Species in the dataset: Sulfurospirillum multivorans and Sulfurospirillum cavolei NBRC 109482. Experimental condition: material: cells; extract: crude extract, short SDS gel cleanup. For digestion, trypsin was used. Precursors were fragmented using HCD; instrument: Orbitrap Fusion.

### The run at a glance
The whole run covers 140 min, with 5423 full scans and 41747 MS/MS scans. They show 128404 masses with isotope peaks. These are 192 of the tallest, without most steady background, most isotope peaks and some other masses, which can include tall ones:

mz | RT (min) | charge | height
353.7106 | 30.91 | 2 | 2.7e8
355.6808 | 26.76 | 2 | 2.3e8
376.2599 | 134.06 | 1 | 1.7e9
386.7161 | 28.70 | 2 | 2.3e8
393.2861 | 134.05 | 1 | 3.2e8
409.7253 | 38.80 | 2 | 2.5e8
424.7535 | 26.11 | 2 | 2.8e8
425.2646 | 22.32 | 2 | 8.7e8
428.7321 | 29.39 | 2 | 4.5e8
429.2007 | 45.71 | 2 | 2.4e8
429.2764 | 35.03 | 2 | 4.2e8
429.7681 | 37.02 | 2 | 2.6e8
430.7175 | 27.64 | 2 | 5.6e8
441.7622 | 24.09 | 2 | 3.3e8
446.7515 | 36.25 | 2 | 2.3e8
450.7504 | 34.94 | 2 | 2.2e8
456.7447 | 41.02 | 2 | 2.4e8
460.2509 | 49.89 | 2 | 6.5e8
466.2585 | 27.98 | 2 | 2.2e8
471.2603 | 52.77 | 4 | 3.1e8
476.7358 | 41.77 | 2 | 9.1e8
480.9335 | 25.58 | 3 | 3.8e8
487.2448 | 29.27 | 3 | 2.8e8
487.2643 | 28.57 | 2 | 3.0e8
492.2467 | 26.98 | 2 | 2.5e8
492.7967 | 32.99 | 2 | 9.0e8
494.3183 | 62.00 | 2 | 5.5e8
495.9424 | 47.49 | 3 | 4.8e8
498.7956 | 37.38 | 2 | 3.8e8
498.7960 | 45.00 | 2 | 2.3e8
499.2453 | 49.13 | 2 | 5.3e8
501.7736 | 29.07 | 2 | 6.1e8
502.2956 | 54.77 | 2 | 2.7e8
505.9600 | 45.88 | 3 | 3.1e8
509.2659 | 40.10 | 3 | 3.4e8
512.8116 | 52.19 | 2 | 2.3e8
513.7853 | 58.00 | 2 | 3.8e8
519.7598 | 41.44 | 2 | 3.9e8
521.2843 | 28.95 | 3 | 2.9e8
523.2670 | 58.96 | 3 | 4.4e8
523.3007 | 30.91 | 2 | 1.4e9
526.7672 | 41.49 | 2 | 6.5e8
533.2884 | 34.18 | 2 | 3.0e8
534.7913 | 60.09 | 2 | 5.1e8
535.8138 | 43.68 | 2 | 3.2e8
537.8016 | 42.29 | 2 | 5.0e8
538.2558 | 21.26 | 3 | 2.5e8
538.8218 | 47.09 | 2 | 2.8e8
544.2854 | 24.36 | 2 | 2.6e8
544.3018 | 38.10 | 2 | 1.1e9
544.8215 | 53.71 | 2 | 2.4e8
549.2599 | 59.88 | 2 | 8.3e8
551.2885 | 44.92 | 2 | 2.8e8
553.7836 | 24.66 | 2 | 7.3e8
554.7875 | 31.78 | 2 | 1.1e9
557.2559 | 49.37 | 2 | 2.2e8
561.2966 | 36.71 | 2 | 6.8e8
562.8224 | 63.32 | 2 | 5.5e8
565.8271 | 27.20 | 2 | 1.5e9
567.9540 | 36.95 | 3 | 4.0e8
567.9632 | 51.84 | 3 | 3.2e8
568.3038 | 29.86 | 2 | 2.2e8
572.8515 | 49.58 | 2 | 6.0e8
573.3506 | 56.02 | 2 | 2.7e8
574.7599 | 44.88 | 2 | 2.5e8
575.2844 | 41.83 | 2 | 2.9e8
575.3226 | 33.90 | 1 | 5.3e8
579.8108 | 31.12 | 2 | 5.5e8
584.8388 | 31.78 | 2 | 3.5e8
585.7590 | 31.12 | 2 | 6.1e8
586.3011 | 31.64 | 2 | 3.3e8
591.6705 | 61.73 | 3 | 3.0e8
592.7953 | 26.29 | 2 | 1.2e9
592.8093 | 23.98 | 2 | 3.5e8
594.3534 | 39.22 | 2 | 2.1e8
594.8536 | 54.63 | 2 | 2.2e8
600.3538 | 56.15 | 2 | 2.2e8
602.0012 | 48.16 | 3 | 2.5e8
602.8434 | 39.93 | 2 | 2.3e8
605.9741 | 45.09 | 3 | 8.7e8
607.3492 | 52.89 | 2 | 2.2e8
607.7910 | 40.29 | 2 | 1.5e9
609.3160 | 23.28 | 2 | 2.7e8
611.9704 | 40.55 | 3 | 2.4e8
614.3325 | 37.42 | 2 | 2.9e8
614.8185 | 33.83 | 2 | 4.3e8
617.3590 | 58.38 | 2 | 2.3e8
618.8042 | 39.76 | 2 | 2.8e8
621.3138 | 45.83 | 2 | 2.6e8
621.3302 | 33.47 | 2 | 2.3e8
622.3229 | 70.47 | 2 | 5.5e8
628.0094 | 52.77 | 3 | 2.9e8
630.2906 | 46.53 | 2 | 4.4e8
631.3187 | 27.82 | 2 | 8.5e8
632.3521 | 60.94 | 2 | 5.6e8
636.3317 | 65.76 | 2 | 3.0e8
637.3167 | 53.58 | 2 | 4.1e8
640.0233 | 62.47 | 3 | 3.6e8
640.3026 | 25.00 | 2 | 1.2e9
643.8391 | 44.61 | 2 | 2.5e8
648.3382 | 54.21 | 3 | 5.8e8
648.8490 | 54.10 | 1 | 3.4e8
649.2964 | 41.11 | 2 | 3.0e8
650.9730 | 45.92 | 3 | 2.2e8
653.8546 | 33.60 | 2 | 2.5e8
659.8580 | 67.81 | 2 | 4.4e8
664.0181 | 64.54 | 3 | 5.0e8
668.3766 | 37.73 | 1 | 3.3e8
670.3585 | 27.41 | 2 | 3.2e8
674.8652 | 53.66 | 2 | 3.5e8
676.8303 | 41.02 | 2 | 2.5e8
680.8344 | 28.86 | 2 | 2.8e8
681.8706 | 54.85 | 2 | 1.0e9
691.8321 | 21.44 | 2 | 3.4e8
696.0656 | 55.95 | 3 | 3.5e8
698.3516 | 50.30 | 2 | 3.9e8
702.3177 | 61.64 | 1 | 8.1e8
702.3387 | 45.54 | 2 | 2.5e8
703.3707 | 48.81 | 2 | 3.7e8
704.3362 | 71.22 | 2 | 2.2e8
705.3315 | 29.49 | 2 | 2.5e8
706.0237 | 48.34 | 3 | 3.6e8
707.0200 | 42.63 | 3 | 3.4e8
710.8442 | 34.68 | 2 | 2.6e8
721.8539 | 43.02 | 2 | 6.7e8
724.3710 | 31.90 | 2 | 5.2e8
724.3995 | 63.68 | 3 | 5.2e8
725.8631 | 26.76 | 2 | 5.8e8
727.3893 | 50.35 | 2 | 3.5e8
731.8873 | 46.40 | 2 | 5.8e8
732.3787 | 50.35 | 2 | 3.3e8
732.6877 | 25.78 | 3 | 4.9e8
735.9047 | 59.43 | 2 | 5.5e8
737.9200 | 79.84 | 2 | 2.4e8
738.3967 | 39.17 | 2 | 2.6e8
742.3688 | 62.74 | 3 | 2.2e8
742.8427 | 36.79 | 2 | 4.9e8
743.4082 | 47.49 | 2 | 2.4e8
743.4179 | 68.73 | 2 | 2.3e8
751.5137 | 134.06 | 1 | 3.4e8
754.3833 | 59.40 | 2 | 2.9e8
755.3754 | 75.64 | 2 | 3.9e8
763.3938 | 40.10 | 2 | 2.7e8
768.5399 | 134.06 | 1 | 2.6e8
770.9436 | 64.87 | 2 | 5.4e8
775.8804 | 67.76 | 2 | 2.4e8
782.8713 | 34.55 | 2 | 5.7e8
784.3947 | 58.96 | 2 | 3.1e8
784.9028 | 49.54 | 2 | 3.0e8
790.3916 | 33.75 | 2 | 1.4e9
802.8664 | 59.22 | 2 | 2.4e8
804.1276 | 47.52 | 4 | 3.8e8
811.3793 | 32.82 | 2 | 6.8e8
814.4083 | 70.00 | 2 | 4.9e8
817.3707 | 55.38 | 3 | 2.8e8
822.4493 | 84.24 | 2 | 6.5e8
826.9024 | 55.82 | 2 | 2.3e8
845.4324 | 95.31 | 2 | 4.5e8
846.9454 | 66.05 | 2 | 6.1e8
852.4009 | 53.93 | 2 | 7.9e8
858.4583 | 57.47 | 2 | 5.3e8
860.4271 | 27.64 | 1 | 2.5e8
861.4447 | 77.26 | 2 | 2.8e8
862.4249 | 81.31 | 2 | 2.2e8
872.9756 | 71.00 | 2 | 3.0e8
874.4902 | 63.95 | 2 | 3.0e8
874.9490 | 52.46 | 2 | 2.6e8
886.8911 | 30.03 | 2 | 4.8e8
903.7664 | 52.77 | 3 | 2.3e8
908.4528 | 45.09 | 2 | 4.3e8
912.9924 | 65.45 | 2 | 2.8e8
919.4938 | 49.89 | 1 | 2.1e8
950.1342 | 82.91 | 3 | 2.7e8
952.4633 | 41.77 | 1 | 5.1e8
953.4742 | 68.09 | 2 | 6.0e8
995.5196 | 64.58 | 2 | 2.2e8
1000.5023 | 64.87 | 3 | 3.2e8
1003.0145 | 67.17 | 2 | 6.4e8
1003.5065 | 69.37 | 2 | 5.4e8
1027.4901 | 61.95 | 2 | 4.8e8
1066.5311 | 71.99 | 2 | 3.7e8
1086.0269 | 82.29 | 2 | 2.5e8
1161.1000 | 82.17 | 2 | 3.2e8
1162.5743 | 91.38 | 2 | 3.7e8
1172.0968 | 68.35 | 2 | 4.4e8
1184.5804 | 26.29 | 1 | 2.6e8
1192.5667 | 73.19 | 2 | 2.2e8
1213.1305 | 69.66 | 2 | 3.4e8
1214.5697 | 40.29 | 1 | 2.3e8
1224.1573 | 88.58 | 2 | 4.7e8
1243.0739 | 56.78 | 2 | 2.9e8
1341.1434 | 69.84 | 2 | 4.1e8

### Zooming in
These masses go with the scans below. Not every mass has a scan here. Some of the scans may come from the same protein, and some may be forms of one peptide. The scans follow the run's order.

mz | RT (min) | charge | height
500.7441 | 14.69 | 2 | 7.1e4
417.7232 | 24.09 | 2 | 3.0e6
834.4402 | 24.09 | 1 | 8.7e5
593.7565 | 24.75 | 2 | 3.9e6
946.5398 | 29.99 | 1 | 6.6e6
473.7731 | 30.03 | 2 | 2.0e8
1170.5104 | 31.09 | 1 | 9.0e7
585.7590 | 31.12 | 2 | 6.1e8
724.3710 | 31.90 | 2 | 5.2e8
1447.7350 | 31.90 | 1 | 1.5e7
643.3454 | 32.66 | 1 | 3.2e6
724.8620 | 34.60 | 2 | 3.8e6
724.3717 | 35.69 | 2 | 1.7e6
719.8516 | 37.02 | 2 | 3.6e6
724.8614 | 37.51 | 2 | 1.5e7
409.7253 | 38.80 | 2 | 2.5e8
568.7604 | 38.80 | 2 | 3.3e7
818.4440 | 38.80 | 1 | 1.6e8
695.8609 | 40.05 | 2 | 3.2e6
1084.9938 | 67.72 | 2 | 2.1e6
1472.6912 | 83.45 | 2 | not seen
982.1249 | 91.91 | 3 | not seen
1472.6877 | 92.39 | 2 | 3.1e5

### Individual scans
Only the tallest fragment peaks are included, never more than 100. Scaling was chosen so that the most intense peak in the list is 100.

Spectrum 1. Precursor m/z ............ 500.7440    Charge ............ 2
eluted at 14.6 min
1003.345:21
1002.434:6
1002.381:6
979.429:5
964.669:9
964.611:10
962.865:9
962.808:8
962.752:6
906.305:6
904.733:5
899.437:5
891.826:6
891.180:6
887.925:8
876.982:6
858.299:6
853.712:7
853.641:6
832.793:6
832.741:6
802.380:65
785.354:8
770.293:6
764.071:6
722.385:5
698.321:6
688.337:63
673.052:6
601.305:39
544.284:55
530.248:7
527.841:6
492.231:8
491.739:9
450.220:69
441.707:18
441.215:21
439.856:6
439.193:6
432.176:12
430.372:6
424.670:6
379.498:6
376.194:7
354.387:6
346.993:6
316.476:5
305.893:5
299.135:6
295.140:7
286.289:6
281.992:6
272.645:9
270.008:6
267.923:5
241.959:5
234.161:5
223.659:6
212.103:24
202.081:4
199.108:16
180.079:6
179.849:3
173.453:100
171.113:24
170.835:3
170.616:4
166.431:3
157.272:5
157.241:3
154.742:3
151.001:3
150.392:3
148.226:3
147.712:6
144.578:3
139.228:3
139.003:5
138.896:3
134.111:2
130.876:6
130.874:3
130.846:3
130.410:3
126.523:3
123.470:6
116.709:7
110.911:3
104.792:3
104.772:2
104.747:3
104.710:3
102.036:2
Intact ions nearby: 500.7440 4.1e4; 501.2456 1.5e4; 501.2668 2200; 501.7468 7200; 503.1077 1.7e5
Assignments: 376.194 y4+, 544.284 y6+, 272.645 y6++, 601.305 y7+, 688.337 y8+, 802.380 y9+, 899.437 y10+, 450.220 y10++, 199.108 b2+, 785.354 y9-NH3+, 441.215 y10-H2O++, 441.707 y10-NH3++, 295.140 b3-H2O+, 439.193 b5-H2O+, 171.113 a2+, 491.739 p-H2O++, 492.231 p-NH3++, 202.081 internal NS, 212.103 internal PN, 299.135 internal PNS
Putative peptide: TPNSGPAGGSR (prob. 99%)
Source protein: Aldehyde oxidoreductase (SMUL_2101, A0AA86AMD8)

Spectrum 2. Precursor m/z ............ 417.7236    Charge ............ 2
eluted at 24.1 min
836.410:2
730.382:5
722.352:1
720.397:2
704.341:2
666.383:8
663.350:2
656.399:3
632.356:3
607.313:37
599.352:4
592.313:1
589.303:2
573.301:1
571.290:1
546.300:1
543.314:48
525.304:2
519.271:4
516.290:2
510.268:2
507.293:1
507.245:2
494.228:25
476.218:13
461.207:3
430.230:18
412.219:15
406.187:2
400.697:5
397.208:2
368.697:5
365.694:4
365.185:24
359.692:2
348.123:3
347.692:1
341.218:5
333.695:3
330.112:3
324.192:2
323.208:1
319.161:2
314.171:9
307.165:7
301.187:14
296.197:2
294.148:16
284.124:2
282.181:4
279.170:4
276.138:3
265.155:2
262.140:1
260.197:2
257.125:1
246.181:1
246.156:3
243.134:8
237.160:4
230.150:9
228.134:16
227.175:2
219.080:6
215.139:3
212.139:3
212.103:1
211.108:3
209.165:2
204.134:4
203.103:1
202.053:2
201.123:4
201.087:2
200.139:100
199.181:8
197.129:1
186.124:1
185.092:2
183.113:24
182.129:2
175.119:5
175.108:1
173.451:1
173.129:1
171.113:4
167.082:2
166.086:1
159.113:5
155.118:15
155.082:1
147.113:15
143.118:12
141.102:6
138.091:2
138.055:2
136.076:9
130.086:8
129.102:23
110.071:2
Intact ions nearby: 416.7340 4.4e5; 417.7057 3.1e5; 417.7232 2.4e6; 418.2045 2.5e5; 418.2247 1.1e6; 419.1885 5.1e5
Assignments: 147.113 y1+, 294.148 y2+, 365.185 y3+, 494.228 y4+, 607.313 y5+, 720.397 y6+, 228.134 b2+, 341.218 b3+, 129.102 y1-H2O+, 130.086 y1-NH3+, 230.150 y2-CH4SO+, 276.138 y2-H2O+, 301.187 y3-CH4SO+, 430.230 y4-CH4SO+, 476.218 y4-H2O+, 543.314 y5-CH4SO+, 589.303 y5-H2O+, 656.399 y6-CH4SO+, 211.108 b2-NH3+, 323.208 b3-H2O+, 324.192 b3-NH3+, 200.139 a2+, 199.181 internal LL-CO, 201.087 internal EA, 215.139 internal LE-CO, 219.080 internal AM[Oxidation], 227.175 internal LL, 243.134 internal LE, 314.171 internal LEA, 330.112 internal EAM[Oxidation]-H2O, 348.123 internal EAM[Oxidation], 461.207 internal LEAM[Oxidation]
Putative peptide: NLLEAM[Oxidation]K (prob. 99%)
Source protein: Aldehyde oxidoreductase (SMUL_2101, A0AA86AMD8)

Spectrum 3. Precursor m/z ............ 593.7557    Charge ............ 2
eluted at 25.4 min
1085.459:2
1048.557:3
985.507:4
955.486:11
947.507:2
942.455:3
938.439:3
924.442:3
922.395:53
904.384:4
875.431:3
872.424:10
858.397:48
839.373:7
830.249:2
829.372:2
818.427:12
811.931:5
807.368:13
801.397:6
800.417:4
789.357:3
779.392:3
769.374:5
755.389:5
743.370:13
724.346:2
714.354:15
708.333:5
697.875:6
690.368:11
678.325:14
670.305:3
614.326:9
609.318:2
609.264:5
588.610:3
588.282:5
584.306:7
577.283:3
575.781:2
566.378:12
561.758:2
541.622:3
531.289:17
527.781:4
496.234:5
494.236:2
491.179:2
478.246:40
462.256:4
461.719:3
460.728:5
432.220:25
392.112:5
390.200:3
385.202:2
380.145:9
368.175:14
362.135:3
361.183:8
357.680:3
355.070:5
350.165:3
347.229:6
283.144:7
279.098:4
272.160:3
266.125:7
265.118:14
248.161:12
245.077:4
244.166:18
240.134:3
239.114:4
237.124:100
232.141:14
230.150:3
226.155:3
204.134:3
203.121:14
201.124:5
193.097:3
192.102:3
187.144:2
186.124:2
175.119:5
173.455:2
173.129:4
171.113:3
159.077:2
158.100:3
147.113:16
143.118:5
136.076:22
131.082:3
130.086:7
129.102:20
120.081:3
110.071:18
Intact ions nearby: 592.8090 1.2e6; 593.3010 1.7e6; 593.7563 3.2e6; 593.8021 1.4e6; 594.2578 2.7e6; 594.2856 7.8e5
Assignments: 175.119 y1+, 232.141 y2+, 361.183 y3+, 432.220 y4+, 531.289 y5+, 678.325 y6+, 807.368 y7+, 922.395 y8+, 1085.459 y9+, 265.118 b2+, 380.145 b3+, 614.326 y6-CH4SO+, 743.370 y7-CH4SO+, 789.357 y7-H2O+, 858.397 y8-CH4SO+, 904.384 y8-H2O+, 362.135 b3-H2O+, 491.179 b4-H2O+, 237.124 a2+, 561.758 p-CH4SO++, 392.112 internal DEM[Oxidation], 136.076 Imm-Y
Putative peptide: TYDEM[Oxidation]VAEGR (prob. 99%)
Source protein: Aldehyde oxidoreductase (SMUL_2101, A0AA86AMD8)
Likely interfering peptide: MVHQLDDVTK/2 at m/z 593.30, with 147.113 y1+, 248.161 y2+, 347.229 y3+, 368.175 b3+, 462.256 y4+, 496.234 b4+, 577.283 y5+, 609.318 b5+, 690.368 y6+, 724.346 b6+, 818.427 y7+, 839.373 b7+, 938.439 b8+, 955.486 y8+

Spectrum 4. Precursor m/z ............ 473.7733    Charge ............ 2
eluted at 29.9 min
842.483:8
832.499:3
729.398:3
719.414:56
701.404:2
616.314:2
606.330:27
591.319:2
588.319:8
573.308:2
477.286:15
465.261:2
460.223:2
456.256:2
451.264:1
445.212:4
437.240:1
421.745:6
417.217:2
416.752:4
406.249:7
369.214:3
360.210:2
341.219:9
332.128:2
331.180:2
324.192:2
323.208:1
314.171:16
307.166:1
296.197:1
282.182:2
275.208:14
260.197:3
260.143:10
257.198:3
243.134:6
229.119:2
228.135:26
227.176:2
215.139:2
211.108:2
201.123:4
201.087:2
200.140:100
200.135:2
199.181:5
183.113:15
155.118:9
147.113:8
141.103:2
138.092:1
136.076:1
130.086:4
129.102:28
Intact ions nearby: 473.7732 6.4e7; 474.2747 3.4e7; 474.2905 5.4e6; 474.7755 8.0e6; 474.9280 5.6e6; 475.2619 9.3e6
Compared with scan 2, this peptide measures about 112.10 Da heavier. The peaks in common include that scan's b2+, b3+ and y1+. Moved by the same mass: scan 2's y2+ to 406.249 (y3+ here), y3+ to 477.286 (y4+ here), y4+ to 606.330 (y5+ here), y5+ to 719.414 (y6+ here), y6+ to 832.499 (y7+ here).
Assignments: 147.113 y1+, 275.208 y2+, 406.249 y3+, 477.286 y4+, 606.330 y5+, 719.414 y6+, 360.210 y6++, 832.499 y7+, 416.752 y7++, 228.135 b2+, 341.219 b3+, 129.102 y1-H2O+, 130.086 y1-NH3+, 257.198 y2-H2O+, 588.319 y5-H2O+, 701.404 y6-H2O+, 211.108 b2-NH3+, 323.208 b3-H2O+, 324.192 b3-NH3+, 200.140 a2+, 465.261 p-NH3++, 199.181 internal LL-CO, 201.087 internal EA, 215.139 internal LE-CO, 227.176 internal LL, 243.134 internal LE, 260.143 internal MK, 314.171 internal LEA, 331.180 internal AMK, 332.128 internal EAM, 445.212 internal LEAM, 460.223 internal EAMK
Putative peptide: NLLEAMKK (prob. 99%)
Source protein: Aldehyde oxidoreductase (SMUL_2101, A0AA86AMD8)

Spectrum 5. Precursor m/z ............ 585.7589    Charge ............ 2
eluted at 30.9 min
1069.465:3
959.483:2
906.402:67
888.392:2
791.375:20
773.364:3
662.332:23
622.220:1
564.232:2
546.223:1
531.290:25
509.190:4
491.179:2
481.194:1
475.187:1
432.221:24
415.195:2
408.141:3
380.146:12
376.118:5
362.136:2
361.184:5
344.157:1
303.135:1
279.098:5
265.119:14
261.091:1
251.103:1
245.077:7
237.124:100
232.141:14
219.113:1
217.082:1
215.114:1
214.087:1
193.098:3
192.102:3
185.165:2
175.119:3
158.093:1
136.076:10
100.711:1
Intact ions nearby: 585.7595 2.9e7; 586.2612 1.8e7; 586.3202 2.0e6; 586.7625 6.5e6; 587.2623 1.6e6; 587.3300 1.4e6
Relative to scan 3, the neutral mass is about 15.99 Da lighter. The peaks in common include that scan's b2+, b3+, y1+, y2+, y3+, y4+ and y5+. Shifted by that mass: that scan's y6+ to 662.332, y7+ to 791.375, y8+ to 906.402, y9+ to 1069.465.
Assignments: 175.119 y1+, 232.141 y2+, 361.184 y3+, 432.221 y4+, 531.290 y5+, 662.332 y6+, 791.375 y7+, 906.402 y8+, 1069.465 y9+, 265.119 b2+, 380.146 b3+, 509.190 b4+, 158.093 y1-NH3+, 215.114 y2-NH3+, 344.157 y3-NH3+, 415.195 y4-NH3+, 773.364 y7-H2O+, 888.392 y8-H2O+, 362.136 b3-H2O+, 491.179 b4-H2O+, 622.220 b5-H2O+, 237.124 a2+, 481.194 a4+, 217.082 internal DE-CO, 245.077 internal DE, 251.103 internal YD-CO, 261.091 internal EM, 279.098 internal YD, 376.118 internal DEM, 408.141 internal YDE, 475.187 internal DEMV, 136.076 Imm-Y
Putative peptide: TYDEMVAEGR (prob. 99%)
Source protein: Aldehyde oxidoreductase (SMUL_2101, A0AA86AMD8)

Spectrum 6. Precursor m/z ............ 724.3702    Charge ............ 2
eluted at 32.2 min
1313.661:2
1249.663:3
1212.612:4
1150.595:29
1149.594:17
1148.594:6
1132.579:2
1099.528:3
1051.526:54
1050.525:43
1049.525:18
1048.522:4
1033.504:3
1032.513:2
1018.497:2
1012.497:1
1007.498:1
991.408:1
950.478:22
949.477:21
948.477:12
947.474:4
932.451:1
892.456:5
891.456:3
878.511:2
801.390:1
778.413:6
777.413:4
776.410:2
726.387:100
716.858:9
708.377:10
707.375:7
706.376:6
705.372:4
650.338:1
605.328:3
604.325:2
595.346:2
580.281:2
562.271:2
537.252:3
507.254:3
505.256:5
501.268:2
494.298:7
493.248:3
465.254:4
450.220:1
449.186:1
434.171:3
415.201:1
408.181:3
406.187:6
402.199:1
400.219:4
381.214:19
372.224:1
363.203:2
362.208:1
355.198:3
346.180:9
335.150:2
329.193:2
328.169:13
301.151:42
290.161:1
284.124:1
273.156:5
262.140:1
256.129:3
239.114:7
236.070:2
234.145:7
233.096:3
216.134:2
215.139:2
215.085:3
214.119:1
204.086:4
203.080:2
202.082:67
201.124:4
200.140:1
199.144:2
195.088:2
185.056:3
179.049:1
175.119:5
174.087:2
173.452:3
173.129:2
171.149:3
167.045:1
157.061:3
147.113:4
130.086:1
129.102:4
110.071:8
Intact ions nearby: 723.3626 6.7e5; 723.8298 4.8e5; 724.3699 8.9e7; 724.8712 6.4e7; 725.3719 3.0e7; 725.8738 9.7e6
Assignments: 175.119 y1+, 335.150 y2+, 406.187 y3+, 505.256 y4+, 604.325 y5+, 705.372 y6+, 776.410 y7+, 947.474 y9+, 1048.522 y10+, 202.082 b2+, 301.151 b3+, 400.219 b4+, 501.268 b5+, 185.056 b2-NH3+, 284.124 b3-NH3+, 174.087 a2+, 273.156 a3+, 372.224 a4+
Putative peptide: SNVVTGNATVVAC[Carbamidomethyl]R (prob. 99%)
Source protein: Aldehyde oxidoreductase (SMUL_2101, A0AA86AMD8)

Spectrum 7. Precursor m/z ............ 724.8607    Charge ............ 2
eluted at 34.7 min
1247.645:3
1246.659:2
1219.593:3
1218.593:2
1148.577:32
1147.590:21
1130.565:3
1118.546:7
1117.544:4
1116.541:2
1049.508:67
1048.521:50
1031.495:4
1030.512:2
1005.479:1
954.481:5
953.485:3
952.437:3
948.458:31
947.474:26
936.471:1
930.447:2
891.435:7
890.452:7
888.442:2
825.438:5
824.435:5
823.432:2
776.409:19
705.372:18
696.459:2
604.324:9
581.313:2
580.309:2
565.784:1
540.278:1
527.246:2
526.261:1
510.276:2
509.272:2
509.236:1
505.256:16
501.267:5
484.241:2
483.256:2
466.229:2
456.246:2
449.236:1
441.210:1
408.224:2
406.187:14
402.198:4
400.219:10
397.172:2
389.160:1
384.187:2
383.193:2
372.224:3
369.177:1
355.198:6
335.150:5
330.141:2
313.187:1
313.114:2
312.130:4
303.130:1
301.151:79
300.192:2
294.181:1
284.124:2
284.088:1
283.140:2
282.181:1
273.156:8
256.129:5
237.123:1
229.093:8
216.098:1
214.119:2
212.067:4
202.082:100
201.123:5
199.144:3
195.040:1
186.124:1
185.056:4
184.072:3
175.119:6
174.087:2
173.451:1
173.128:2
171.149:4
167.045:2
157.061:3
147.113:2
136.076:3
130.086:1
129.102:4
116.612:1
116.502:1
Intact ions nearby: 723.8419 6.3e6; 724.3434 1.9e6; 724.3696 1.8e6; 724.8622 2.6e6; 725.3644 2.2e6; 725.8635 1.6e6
Against scan 6, the neutral mass is about 0.98 Da heavier. Recurring here: scan 6's b5+, y1+, y2+, y3+, y4+, y5+, y6+ and y7+. Moved by the same mass: that scan's y9+ to 948.458, y10+ to 1049.508.
Assignments: 175.119 y1+, 335.150 y2+, 406.187 y3+, 505.256 y4+, 604.324 y5+, 705.372 y6+, 776.409 y7+, 891.435 y8+, 948.458 y9+, 1049.508 y10+, 1148.577 y11+, 1247.645 y12+, 202.082 b2+, 301.151 b3+, 400.219 b4+, 501.267 b5+, 389.160 y3-NH3+, 930.447 y9-H2O+, 1031.495 y10-H2O+, 1130.565 y11-H2O+, 565.784 y11-H2O++, 184.072 b2-H2O+, 185.056 b2-NH3+, 283.140 b3-H2O+, 284.124 b3-NH3+, 383.193 b4-NH3+, 483.256 b5-H2O+, 484.241 b5-NH3+, 540.278 b6-H2O+, 174.087 a2+, 273.156 a3+, 372.224 a4+, 171.149 internal VV-CO, 173.128 internal VT-CO, 186.124 internal NV-CO, 199.144 internal VV, 201.123 internal VT, 214.119 internal NV, 282.181 internal VVT-H2O, 300.192 internal VVT, 313.187 internal NVV
Putative peptide: SNVVTGN[Deamidated]ATVVAC[Carbamidomethyl]R (prob. 90%) / SNVVTGNATVVAC[Carbamidomethyl]R isolated at M+1 (prob. 5%)
A deamidated peptide is hard to tell from a heavier isotope of the unmodified one.
Source protein: Aldehyde oxidoreductase (SMUL_2101, A0AA86AMD8)

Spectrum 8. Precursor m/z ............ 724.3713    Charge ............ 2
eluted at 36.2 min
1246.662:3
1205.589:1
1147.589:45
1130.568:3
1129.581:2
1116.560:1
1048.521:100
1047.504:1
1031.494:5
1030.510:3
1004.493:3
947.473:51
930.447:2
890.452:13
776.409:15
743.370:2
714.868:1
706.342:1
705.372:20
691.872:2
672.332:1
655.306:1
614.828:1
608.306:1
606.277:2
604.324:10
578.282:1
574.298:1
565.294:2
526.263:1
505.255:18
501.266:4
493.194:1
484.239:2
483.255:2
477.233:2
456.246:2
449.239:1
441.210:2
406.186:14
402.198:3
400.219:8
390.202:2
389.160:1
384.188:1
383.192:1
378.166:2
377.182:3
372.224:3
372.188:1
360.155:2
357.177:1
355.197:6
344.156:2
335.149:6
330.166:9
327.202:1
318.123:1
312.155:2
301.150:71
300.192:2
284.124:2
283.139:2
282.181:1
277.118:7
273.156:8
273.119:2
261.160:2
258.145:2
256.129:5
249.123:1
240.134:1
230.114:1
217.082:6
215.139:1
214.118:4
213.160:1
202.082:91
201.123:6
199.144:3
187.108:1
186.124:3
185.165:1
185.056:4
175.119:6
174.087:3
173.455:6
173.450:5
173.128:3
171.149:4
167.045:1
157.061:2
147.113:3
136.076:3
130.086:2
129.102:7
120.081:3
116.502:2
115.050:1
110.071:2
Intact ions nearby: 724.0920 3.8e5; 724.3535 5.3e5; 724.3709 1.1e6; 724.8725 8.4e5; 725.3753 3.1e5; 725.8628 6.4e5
Same precursor as scan 6, but 4 min later. Shared peaks include that scan's y2+, y3+, y4+, y5+, y6+, y7+, y9+ and y10+.
Assignments: 175.119 y1+, 335.149 y2+, 406.186 y3+, 505.255 y4+, 604.324 y5+, 705.372 y6+, 776.409 y7+, 890.452 y8+, 947.473 y9+, 1048.521 y10+, 1147.589 y11+, 574.298 y11++, 1246.662 y12+, 202.082 b2+, 301.150 b3+, 400.219 b4+, 501.266 b5+, 672.332 b7+, 743.370 b8+, 318.123 y2-NH3+, 389.160 y3-NH3+, 930.447 y9-NH3+, 1030.510 y10-H2O+, 1031.494 y10-NH3+, 1129.581 y11-H2O+, 1130.568 y11-NH3+, 565.294 y11-H2O++, 614.828 y12-H2O++, 185.056 b2-NH3+, 283.139 b3-H2O+, 284.124 b3-NH3+, 383.192 b4-NH3+, 483.255 b5-H2O+, 484.239 b5-NH3+, 655.306 b7-NH3+, 174.087 a2+, 273.156 a3+, 372.224 a4+, 171.149 internal VV-CO, 173.128 internal VT-CO, 186.124 internal NV-CO, 199.144 internal VV, 201.123 internal VT, 214.118 internal NV, 240.134 internal VTG-H2O, 258.145 internal VTG, 273.119 internal TGN, 282.181 internal VVT-H2O, 300.192 internal VVT, 344.156 internal TGNA, 372.188 internal VTGN
Putative peptide: SNVVTGNATVVAC[Carbamidomethyl]R (prob. 99%)
Source protein: Aldehyde oxidoreductase (SMUL_2101, A0AA86AMD8)

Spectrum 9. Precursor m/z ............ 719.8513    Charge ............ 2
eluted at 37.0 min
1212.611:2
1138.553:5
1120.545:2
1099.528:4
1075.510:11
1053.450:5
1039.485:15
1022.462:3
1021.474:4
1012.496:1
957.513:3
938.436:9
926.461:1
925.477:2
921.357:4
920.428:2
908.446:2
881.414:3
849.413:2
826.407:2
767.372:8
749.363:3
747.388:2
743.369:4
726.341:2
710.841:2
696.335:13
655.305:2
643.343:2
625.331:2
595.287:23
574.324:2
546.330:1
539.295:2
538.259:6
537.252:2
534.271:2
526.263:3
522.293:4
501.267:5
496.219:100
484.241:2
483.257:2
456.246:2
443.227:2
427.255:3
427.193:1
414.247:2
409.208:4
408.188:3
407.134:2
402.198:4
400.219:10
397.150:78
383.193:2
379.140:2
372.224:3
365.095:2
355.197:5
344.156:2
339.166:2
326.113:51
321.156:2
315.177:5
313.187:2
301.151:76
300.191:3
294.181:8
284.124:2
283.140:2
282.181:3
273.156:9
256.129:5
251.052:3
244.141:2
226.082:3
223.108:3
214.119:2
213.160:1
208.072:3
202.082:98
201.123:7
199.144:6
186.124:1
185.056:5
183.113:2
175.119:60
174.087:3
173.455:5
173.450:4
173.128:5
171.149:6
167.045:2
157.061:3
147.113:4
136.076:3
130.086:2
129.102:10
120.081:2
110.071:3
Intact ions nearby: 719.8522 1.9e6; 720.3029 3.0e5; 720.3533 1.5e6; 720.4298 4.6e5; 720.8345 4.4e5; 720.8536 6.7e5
Relative to scan 6, this peptide measures about 9.04 Da lighter. The peaks in common include scan 6's b2+, b3+, b4+, b5+ and y1+. Shifted by that mass: that scan's y2+ to 326.113, y3+ to 397.150, y4+ to 496.219, y5+ to 595.287, y6+ to 696.335.
Assignments: 175.119 y1+, 326.113 y2+, 397.150 y3+, 496.219 y4+, 595.287 y5+, 696.335 y6+, 767.372 y7+, 881.414 y8+, 938.436 y9+, 1039.485 y10+, 1138.553 y11+, 202.082 b2+, 301.151 b3+, 400.219 b4+, 501.267 b5+, 743.369 b8+, 379.140 y3-H2O+, 749.363 y7-H2O+, 920.428 y9-H2O+, 1021.474 y10-H2O+, 1022.462 y10-NH3+, 1120.545 y11-H2O+, 185.056 b2-NH3+, 283.140 b3-H2O+, 284.124 b3-NH3+, 383.193 b4-NH3+, 483.257 b5-H2O+, 484.241 b5-NH3+, 655.305 b7-NH3+, 726.341 b8-NH3+, 826.407 b9-H2O+, 925.477 b10-H2O+, 926.461 b10-NH3+, 174.087 a2+, 273.156 a3+, 372.224 a4+, 710.841 p-H2O++, 171.149 internal VV-CO, 173.128 internal VT-CO, 183.113 internal VT-H2O, 186.124 internal NV-CO, 199.144 internal VV, 201.123 internal VT, 214.119 internal NV, 282.181 internal VVT-H2O, 300.191 internal VVT, 313.187 internal NVV, 344.156 internal TGNA
Putative peptide: SNVVTGNATVVAC[Trioxidation]R (prob. 90%)
Source protein: Aldehyde oxidoreductase (SMUL_2101, A0AA86AMD8)

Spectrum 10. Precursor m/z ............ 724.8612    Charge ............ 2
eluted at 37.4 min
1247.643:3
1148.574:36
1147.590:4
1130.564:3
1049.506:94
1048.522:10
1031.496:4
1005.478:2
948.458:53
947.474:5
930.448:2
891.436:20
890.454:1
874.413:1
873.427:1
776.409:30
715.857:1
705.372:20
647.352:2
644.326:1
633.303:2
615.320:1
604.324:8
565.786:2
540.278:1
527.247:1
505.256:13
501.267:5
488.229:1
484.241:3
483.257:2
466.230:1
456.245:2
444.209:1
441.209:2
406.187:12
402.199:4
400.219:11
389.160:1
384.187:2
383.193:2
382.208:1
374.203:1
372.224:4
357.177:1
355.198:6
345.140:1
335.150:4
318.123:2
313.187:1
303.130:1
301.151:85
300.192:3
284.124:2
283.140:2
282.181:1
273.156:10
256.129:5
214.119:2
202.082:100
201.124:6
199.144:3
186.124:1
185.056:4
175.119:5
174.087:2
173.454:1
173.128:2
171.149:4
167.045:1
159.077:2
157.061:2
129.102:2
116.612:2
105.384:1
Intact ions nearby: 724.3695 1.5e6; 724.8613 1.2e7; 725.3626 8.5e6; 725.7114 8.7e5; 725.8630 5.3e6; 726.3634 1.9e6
Same precursor as scan 7, but 3 min later. Recurring here: scan 7's y5+, y6+, y7+, y8+, y9+, y10+, y11+ and y12+.
Assignments: 175.119 y1+, 335.150 y2+, 406.187 y3+, 505.256 y4+, 604.324 y5+, 705.372 y6+, 776.409 y7+, 891.436 y8+, 948.458 y9+, 1049.506 y10+, 1148.574 y11+, 1247.643 y12+, 202.082 b2+, 301.151 b3+, 400.219 b4+, 501.267 b5+, 318.123 y2-NH3+, 389.160 y3-NH3+, 488.229 y4-NH3+, 873.427 y8-H2O+, 874.413 y8-NH3+, 930.448 y9-H2O+, 1031.496 y10-H2O+, 1130.564 y11-H2O+, 565.786 y11-H2O++, 615.320 y12-H2O++, 185.056 b2-NH3+, 283.140 b3-H2O+, 284.124 b3-NH3+, 382.208 b4-H2O+, 383.193 b4-NH3+, 483.257 b5-H2O+, 484.241 b5-NH3+, 540.278 b6-H2O+, 174.087 a2+, 273.156 a3+, 372.224 a4+, 715.857 p-H2O++, 159.077 internal TG, 171.149 internal VV-CO, 173.128 internal VT-CO, 186.124 internal NV-CO, 199.144 internal VV, 201.124 internal VT, 214.119 internal NV, 282.181 internal VVT-H2O, 300.192 internal VVT, 313.187 internal NVV, 345.140 internal TGN[Deamidated]A
Putative peptide: SNVVTGN[Deamidated]ATVVAC[Carbamidomethyl]R (prob. 99%)
Source protein: Aldehyde oxidoreductase (SMUL_2101, A0AA86AMD8)

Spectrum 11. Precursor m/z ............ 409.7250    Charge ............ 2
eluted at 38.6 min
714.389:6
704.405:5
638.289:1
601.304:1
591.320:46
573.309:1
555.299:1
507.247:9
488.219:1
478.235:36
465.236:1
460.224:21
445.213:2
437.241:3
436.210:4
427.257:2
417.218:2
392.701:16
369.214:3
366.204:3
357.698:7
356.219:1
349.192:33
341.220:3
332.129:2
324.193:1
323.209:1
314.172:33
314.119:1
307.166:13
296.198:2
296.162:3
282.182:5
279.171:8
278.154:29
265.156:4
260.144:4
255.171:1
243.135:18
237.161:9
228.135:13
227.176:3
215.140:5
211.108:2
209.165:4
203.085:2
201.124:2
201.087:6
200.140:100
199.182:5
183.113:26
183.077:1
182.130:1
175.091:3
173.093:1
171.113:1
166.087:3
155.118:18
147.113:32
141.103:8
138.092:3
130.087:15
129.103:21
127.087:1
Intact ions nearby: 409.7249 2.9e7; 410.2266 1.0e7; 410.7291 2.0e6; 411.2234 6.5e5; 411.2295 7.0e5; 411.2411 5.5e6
Compared with scan 2, this peptide measures about 16.00 Da lighter. The peaks in common include scan 2's b2+, b3+ and y1+. Moved by the same mass: scan 2's y2+ to 278.154, y3+ to 349.192, y4+ to 478.235, y5+ to 591.320, y6+ to 704.405.
Assignments: 147.113 y1+, 278.154 y2+, 349.192 y3+, 478.235 y4+, 591.320 y5+, 296.162 y5++, 704.405 y6+, 228.135 b2+, 341.220 b3+, 129.103 y1-H2O+, 130.087 y1-NH3+, 260.144 y2-H2O+, 460.224 y4-H2O+, 573.309 y5-H2O+, 211.108 b2-NH3+, 323.209 b3-H2O+, 324.193 b3-NH3+, 200.140 a2+, 173.093 internal EA-CO, 175.091 internal AM-CO, 183.077 internal EA-H2O, 199.182 internal LL-CO, 201.087 internal EA, 203.085 internal AM, 215.140 internal LE-CO, 227.176 internal LL, 243.135 internal LE, 314.119 internal EAM-H2O, 314.172 internal LEA, 332.129 internal EAM, 356.219 internal LLE, 427.257 internal LLEA, 445.213 internal LEAM
Putative peptide: NLLEAMK (prob. 99%)
Source protein: Aldehyde oxidoreductase (SMUL_2101, A0AA86AMD8)

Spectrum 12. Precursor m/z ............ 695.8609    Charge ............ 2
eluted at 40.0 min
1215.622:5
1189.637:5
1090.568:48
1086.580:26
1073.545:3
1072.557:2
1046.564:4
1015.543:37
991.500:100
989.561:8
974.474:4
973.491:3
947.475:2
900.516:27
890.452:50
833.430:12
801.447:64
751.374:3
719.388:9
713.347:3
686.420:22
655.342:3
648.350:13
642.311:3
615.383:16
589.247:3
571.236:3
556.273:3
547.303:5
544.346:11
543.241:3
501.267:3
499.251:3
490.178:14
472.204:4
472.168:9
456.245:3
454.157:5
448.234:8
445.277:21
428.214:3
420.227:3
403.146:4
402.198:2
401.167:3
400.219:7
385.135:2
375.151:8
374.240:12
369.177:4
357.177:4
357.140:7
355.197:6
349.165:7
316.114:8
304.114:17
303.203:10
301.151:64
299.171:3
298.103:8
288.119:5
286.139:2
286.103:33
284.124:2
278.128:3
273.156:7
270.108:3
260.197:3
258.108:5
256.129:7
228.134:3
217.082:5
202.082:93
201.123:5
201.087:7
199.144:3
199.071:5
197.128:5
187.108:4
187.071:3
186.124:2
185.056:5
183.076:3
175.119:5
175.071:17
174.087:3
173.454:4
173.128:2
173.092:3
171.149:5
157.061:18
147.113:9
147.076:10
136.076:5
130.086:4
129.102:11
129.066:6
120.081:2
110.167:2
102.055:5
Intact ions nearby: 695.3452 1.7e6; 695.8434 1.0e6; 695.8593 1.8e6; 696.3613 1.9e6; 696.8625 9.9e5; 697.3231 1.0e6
Compared with scan 6, this peptide measures about 57.02 Da lighter. Recurring here: scan 6's b2+, b3+, b4+, b5+ and y1+. Shifted by that mass: scan 6's y2+ to 278.128, y3+ to 349.165, y4+ to 448.234, y5+ to 547.303, y6+ to 648.350.
Assignments: 175.119 y1+, 278.128 y2+, 349.165 y3+, 448.234 y4+, 547.303 y5+, 648.350 y6+, 719.388 y7+, 833.430 y8+, 890.452 y9+, 991.500 y10+, 1090.568 y11+, 1189.637 y12+, 202.082 b2+, 301.151 b3+, 400.219 b4+, 501.267 b5+, 973.491 y10-H2O+, 974.474 y10-NH3+, 1072.557 y11-H2O+, 1073.545 y11-NH3+, 185.056 b2-NH3+, 284.124 b3-NH3+, 174.087 a2+, 273.156 a3+, 171.149 internal VV-CO, 173.092 internal AT, 173.128 internal VT-CO, 199.144 internal VV, 201.123 internal VT
Putative peptide: SNVVTGNATVVACR (prob. 99%)
Source protein: Aldehyde oxidoreductase (SMUL_2101, A0AA86AMD8)

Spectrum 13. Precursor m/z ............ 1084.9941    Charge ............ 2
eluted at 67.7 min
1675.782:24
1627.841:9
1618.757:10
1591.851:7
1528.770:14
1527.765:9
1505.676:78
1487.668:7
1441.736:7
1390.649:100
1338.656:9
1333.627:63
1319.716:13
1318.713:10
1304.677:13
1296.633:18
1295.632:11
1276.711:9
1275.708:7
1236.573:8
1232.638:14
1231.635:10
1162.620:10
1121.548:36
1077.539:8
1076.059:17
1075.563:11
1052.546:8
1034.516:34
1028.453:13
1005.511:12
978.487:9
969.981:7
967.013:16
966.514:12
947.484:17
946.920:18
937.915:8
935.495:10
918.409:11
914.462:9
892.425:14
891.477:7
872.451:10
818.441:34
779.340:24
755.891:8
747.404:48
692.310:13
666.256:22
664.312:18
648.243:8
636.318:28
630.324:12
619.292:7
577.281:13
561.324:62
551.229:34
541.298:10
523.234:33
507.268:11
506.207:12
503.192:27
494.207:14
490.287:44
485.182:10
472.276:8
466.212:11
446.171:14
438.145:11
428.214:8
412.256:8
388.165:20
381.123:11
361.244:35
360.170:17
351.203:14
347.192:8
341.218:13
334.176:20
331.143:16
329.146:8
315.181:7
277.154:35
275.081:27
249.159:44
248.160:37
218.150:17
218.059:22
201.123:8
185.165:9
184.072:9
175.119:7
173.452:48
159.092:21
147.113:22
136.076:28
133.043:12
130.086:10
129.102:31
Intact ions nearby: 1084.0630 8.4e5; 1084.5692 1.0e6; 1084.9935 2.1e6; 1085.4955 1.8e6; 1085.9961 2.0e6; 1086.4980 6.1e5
Assignments: 147.113 y1+, 248.160 y2+, 361.244 y3+, 490.287 y4+, 561.324 y5+, 747.404 y6+, 818.441 y7+, 947.484 y8+, 1034.516 y9+, 1121.548 y10+, 1236.573 y11+, 1333.627 y12+, 1390.649 y13+, 1505.676 y14+, 1618.757 y15+, 1675.782 y16+, 918.409 y17++, 946.920 y18++, 1028.453 y19++, 277.154 b2+, 334.176 b3+, 494.207 b4+, 551.229 b5+, 664.312 b6+, 779.340 b7+, 129.102 y1-H2O+, 130.086 y1-NH3+, 472.276 y4-H2O+, 1487.668 y14-H2O+, 937.915 y18-H2O++, 249.159 a2+, 466.212 a4+, 523.234 a5+, 636.318 a6+, 218.059 internal GC[Carbamidomethyl], 275.081 internal GC[Carbamidomethyl]G, 331.143 internal C[Carbamidomethyl]GL, 381.123 internal YGC[Carbamidomethyl], 388.165 internal GC[Carbamidomethyl]GL, 438.145 internal YGC[Carbamidomethyl]G, 446.171 internal C[Carbamidomethyl]GLD, 133.043 Imm-C(cam), 136.076 Imm-Y, 159.092 Imm-W
Putative peptide: IYGC[Carbamidomethyl]GLDGPDSSEAWAELTK (prob. 99%)
Source protein: Aldehyde oxidoreductase (SMUL_2101, A0AA86AMD8)

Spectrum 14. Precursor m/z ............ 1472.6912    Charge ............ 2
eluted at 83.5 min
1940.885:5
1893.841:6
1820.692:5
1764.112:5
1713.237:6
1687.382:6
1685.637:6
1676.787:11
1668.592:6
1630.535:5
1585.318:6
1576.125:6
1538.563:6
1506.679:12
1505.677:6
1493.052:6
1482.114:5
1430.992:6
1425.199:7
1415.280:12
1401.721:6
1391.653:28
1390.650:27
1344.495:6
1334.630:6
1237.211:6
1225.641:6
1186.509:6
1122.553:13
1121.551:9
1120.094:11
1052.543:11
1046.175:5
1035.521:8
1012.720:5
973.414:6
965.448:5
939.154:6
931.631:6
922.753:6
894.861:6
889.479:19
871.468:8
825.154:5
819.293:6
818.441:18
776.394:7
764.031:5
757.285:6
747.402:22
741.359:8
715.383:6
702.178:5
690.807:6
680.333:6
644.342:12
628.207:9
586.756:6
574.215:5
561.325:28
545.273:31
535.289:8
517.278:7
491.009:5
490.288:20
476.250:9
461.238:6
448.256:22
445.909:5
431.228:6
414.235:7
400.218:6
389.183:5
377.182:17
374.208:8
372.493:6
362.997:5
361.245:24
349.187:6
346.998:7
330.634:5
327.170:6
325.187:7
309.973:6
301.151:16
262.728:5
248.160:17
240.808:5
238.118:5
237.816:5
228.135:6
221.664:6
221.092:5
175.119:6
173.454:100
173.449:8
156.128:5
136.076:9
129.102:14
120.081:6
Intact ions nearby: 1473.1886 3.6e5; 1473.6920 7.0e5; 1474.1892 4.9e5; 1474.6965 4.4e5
Against scan 13, this peptide measures about 775.39 Da heavier. Shared peaks include that scan's y3+, y4+, y5+, y6+, y7+, y10+, y13+ and y14+. Shifted by that mass: that scan's b2+ to 1052.543 (b10+ here).
Assignments: 248.160 y2+, 361.245 y3+, 490.288 y4+, 561.325 y5+, 747.402 y6+, 818.441 y7+, 1121.551 y10+, 1390.650 y13+, 1505.677 y14+, 221.092 b2+, 377.182 b4+, 476.250 b5+, 776.394 b8+, 889.479 b9+, 1052.543 b10+, 129.102 y1-H2O+, 545.273 b6-H2O+, 644.342 b7-H2O+, 871.468 b9-H2O+, 1035.521 b10-NH3+, 1893.841 b19-NH3+, 349.187 a4+, 448.256 a5+, 301.151 internal SVN, 400.218 internal VSVN, 414.235 internal SVNI, 136.076 Imm-Y, 1391.653 y13+ iso1
Putative peptide: YGVGVSVNIYGC[Carbamidomethyl]GLDGPDSSEAWAELTK (prob. 99%)
Source protein: Aldehyde oxidoreductase (SMUL_2101, A0AA86AMD8)

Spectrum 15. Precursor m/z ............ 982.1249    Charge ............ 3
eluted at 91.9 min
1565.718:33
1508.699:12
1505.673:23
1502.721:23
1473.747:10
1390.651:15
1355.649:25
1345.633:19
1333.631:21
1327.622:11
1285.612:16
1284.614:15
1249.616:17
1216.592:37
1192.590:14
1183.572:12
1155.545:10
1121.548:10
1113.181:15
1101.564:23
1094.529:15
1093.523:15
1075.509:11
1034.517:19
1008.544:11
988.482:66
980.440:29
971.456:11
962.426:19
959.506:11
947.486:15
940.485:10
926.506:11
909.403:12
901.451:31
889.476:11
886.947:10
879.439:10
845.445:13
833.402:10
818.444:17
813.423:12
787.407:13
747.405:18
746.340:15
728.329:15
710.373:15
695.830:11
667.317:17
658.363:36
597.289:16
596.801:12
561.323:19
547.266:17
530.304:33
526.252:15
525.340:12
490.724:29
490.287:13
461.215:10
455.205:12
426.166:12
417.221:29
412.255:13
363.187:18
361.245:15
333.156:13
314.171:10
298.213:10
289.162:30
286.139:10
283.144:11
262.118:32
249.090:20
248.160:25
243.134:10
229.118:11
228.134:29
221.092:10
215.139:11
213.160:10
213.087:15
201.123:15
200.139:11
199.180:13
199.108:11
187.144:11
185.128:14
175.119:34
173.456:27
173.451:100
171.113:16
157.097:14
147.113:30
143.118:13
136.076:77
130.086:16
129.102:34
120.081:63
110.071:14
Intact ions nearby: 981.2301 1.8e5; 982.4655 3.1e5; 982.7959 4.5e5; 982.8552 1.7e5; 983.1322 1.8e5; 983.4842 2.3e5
The same neutral mass as scan 14, at another charge, but 8 min later. Recurring here: that scan's y3+, y4+, y5+, y6+, y7+, y10+, y13+ and y14+.
Assignments: 147.113 y1+, 248.160 y2+, 361.245 y3+, 490.287 y4+, 561.323 y5+, 747.405 y6+, 818.444 y7+, 947.486 y8+, 1034.517 y9+, 1121.548 y10+, 1333.631 y12+, 667.317 y12++, 1390.651 y13+, 695.830 y13++, 1505.673 y14+, 1284.614 y24++, 221.092 b2+, 889.476 b9+, 129.102 y1-H2O+, 130.086 y1-NH3+, 909.403 y17-H2O++, 286.139 internal GLD, 314.171 internal AEL, 136.076 Imm-Y
Putative peptide: YGVGVSVNIYGC[Carbamidomethyl]GLDGPDSSEAWAELTK (prob. 99%)
Source protein: Aldehyde oxidoreductase (SMUL_2101, A0AA86AMD8)
Likely interfering peptide: ALLNLPNGAITTYQDVANFIEQPNAVR/3 at m/z 981.52, with 175.119 y1+, 185.128 b2+, 298.213 b3+, 412.255 b4+, 525.340 b5+, 813.423 y7+, 926.506 y8+

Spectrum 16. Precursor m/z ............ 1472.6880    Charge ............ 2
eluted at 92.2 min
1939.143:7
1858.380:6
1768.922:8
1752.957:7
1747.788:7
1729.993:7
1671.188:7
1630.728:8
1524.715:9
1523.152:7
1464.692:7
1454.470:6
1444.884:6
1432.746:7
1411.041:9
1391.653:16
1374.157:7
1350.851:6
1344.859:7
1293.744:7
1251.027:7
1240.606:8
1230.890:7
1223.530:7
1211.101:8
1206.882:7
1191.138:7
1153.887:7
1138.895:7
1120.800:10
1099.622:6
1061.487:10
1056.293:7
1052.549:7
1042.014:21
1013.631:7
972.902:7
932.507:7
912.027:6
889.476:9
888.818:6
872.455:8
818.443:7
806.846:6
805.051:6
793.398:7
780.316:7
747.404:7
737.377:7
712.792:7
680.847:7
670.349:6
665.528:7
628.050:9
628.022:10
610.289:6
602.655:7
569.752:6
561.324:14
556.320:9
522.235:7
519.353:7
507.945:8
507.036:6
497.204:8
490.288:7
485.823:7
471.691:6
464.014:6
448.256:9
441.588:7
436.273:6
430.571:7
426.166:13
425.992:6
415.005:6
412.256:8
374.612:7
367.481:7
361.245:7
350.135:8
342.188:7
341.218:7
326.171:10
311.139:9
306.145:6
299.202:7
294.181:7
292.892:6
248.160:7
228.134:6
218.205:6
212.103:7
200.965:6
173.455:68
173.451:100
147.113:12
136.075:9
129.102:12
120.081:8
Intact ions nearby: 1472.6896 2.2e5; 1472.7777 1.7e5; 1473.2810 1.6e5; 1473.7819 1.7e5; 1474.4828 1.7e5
The same precursor as scan 14, but 9 min later. The peaks in common include that scan's b9+, b10+, y2+, y3+, y4+, y5+, y6+ and y7+.
Assignments: 147.113 y1+, 248.160 y2+, 361.245 y3+, 490.288 y4+, 561.324 y5+, 747.404 y6+, 818.443 y7+, 889.476 b9+, 1052.549 b10+, 129.102 y1-H2O+, 872.455 b9-NH3+, 136.075 Imm-Y
Putative peptide: YGVGVSVNIYGC[Carbamidomethyl]GLDGPDSSEAWAELTK (prob. 90%)
Source protein: Aldehyde oxidoreductase (SMUL_2101, A0AA86AMD8)

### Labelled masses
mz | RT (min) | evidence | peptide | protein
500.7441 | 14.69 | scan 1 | TPNSGPAGGSR | Aldehyde oxidoreductase (A0AA86AMD8)
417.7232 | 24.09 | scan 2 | NLLEAM[Oxidation]K | Aldehyde oxidoreductase (A0AA86AMD8)
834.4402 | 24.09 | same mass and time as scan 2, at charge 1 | NLLEAM[Oxidation]K | Aldehyde oxidoreductase (A0AA86AMD8)
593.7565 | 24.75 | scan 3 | TYDEM[Oxidation]VAEGR | Aldehyde oxidoreductase (A0AA86AMD8)
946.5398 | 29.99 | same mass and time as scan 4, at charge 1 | NLLEAMKK | Aldehyde oxidoreductase (A0AA86AMD8)
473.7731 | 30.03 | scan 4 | NLLEAMKK | Aldehyde oxidoreductase (A0AA86AMD8)
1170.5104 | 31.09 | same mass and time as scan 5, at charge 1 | TYDEMVAEGR | Aldehyde oxidoreductase (A0AA86AMD8)
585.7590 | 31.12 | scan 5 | TYDEMVAEGR | Aldehyde oxidoreductase (A0AA86AMD8)
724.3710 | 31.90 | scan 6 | SNVVTGNATVVAC[Carbamidomethyl]R | Aldehyde oxidoreductase (A0AA86AMD8)
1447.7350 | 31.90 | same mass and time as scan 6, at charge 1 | SNVVTGNATVVAC[Carbamidomethyl]R | Aldehyde oxidoreductase (A0AA86AMD8)
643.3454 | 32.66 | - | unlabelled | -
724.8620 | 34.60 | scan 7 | SNVVTGN[Deamidated]ATVVAC[Carbamidomethyl]R | Aldehyde oxidoreductase (A0AA86AMD8)
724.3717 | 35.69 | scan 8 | SNVVTGNATVVAC[Carbamidomethyl]R | Aldehyde oxidoreductase (A0AA86AMD8)
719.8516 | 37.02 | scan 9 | SNVVTGNATVVAC[Trioxidation]R | Aldehyde oxidoreductase (A0AA86AMD8)
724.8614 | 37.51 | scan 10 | SNVVTGN[Deamidated]ATVVAC[Carbamidomethyl]R | Aldehyde oxidoreductase (A0AA86AMD8)
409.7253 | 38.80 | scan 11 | NLLEAMK | Aldehyde oxidoreductase (A0AA86AMD8)
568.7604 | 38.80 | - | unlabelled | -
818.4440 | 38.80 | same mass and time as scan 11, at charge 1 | NLLEAMK | Aldehyde oxidoreductase (A0AA86AMD8)
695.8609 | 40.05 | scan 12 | SNVVTGNATVVACR | Aldehyde oxidoreductase (A0AA86AMD8)
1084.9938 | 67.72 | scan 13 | IYGC[Carbamidomethyl]GLDGPDSSEAWAELTK | Aldehyde oxidoreductase (A0AA86AMD8)
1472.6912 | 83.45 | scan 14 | YGVGVSVNIYGC[Carbamidomethyl]GLDGPDSSEAWAELTK | Aldehyde oxidoreductase (A0AA86AMD8)
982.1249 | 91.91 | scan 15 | YGVGVSVNIYGC[Carbamidomethyl]GLDGPDSSEAWAELTK | Aldehyde oxidoreductase (A0AA86AMD8)
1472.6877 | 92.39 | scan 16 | YGVGVSVNIYGC[Carbamidomethyl]GLDGPDSSEAWAELTK | Aldehyde oxidoreductase (A0AA86AMD8)

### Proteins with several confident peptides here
- Scans 1, 2, 3, 4, 5, 6, 7, 8, 9, 10, 11, 12, 13, 14, 15 and 16: 7 peptides of Aldehyde oxidoreductase (SMUL_2101, A0AA86AMD8). These scans cover residues 615-642, 690-722 and 729-738 of its 906 residues.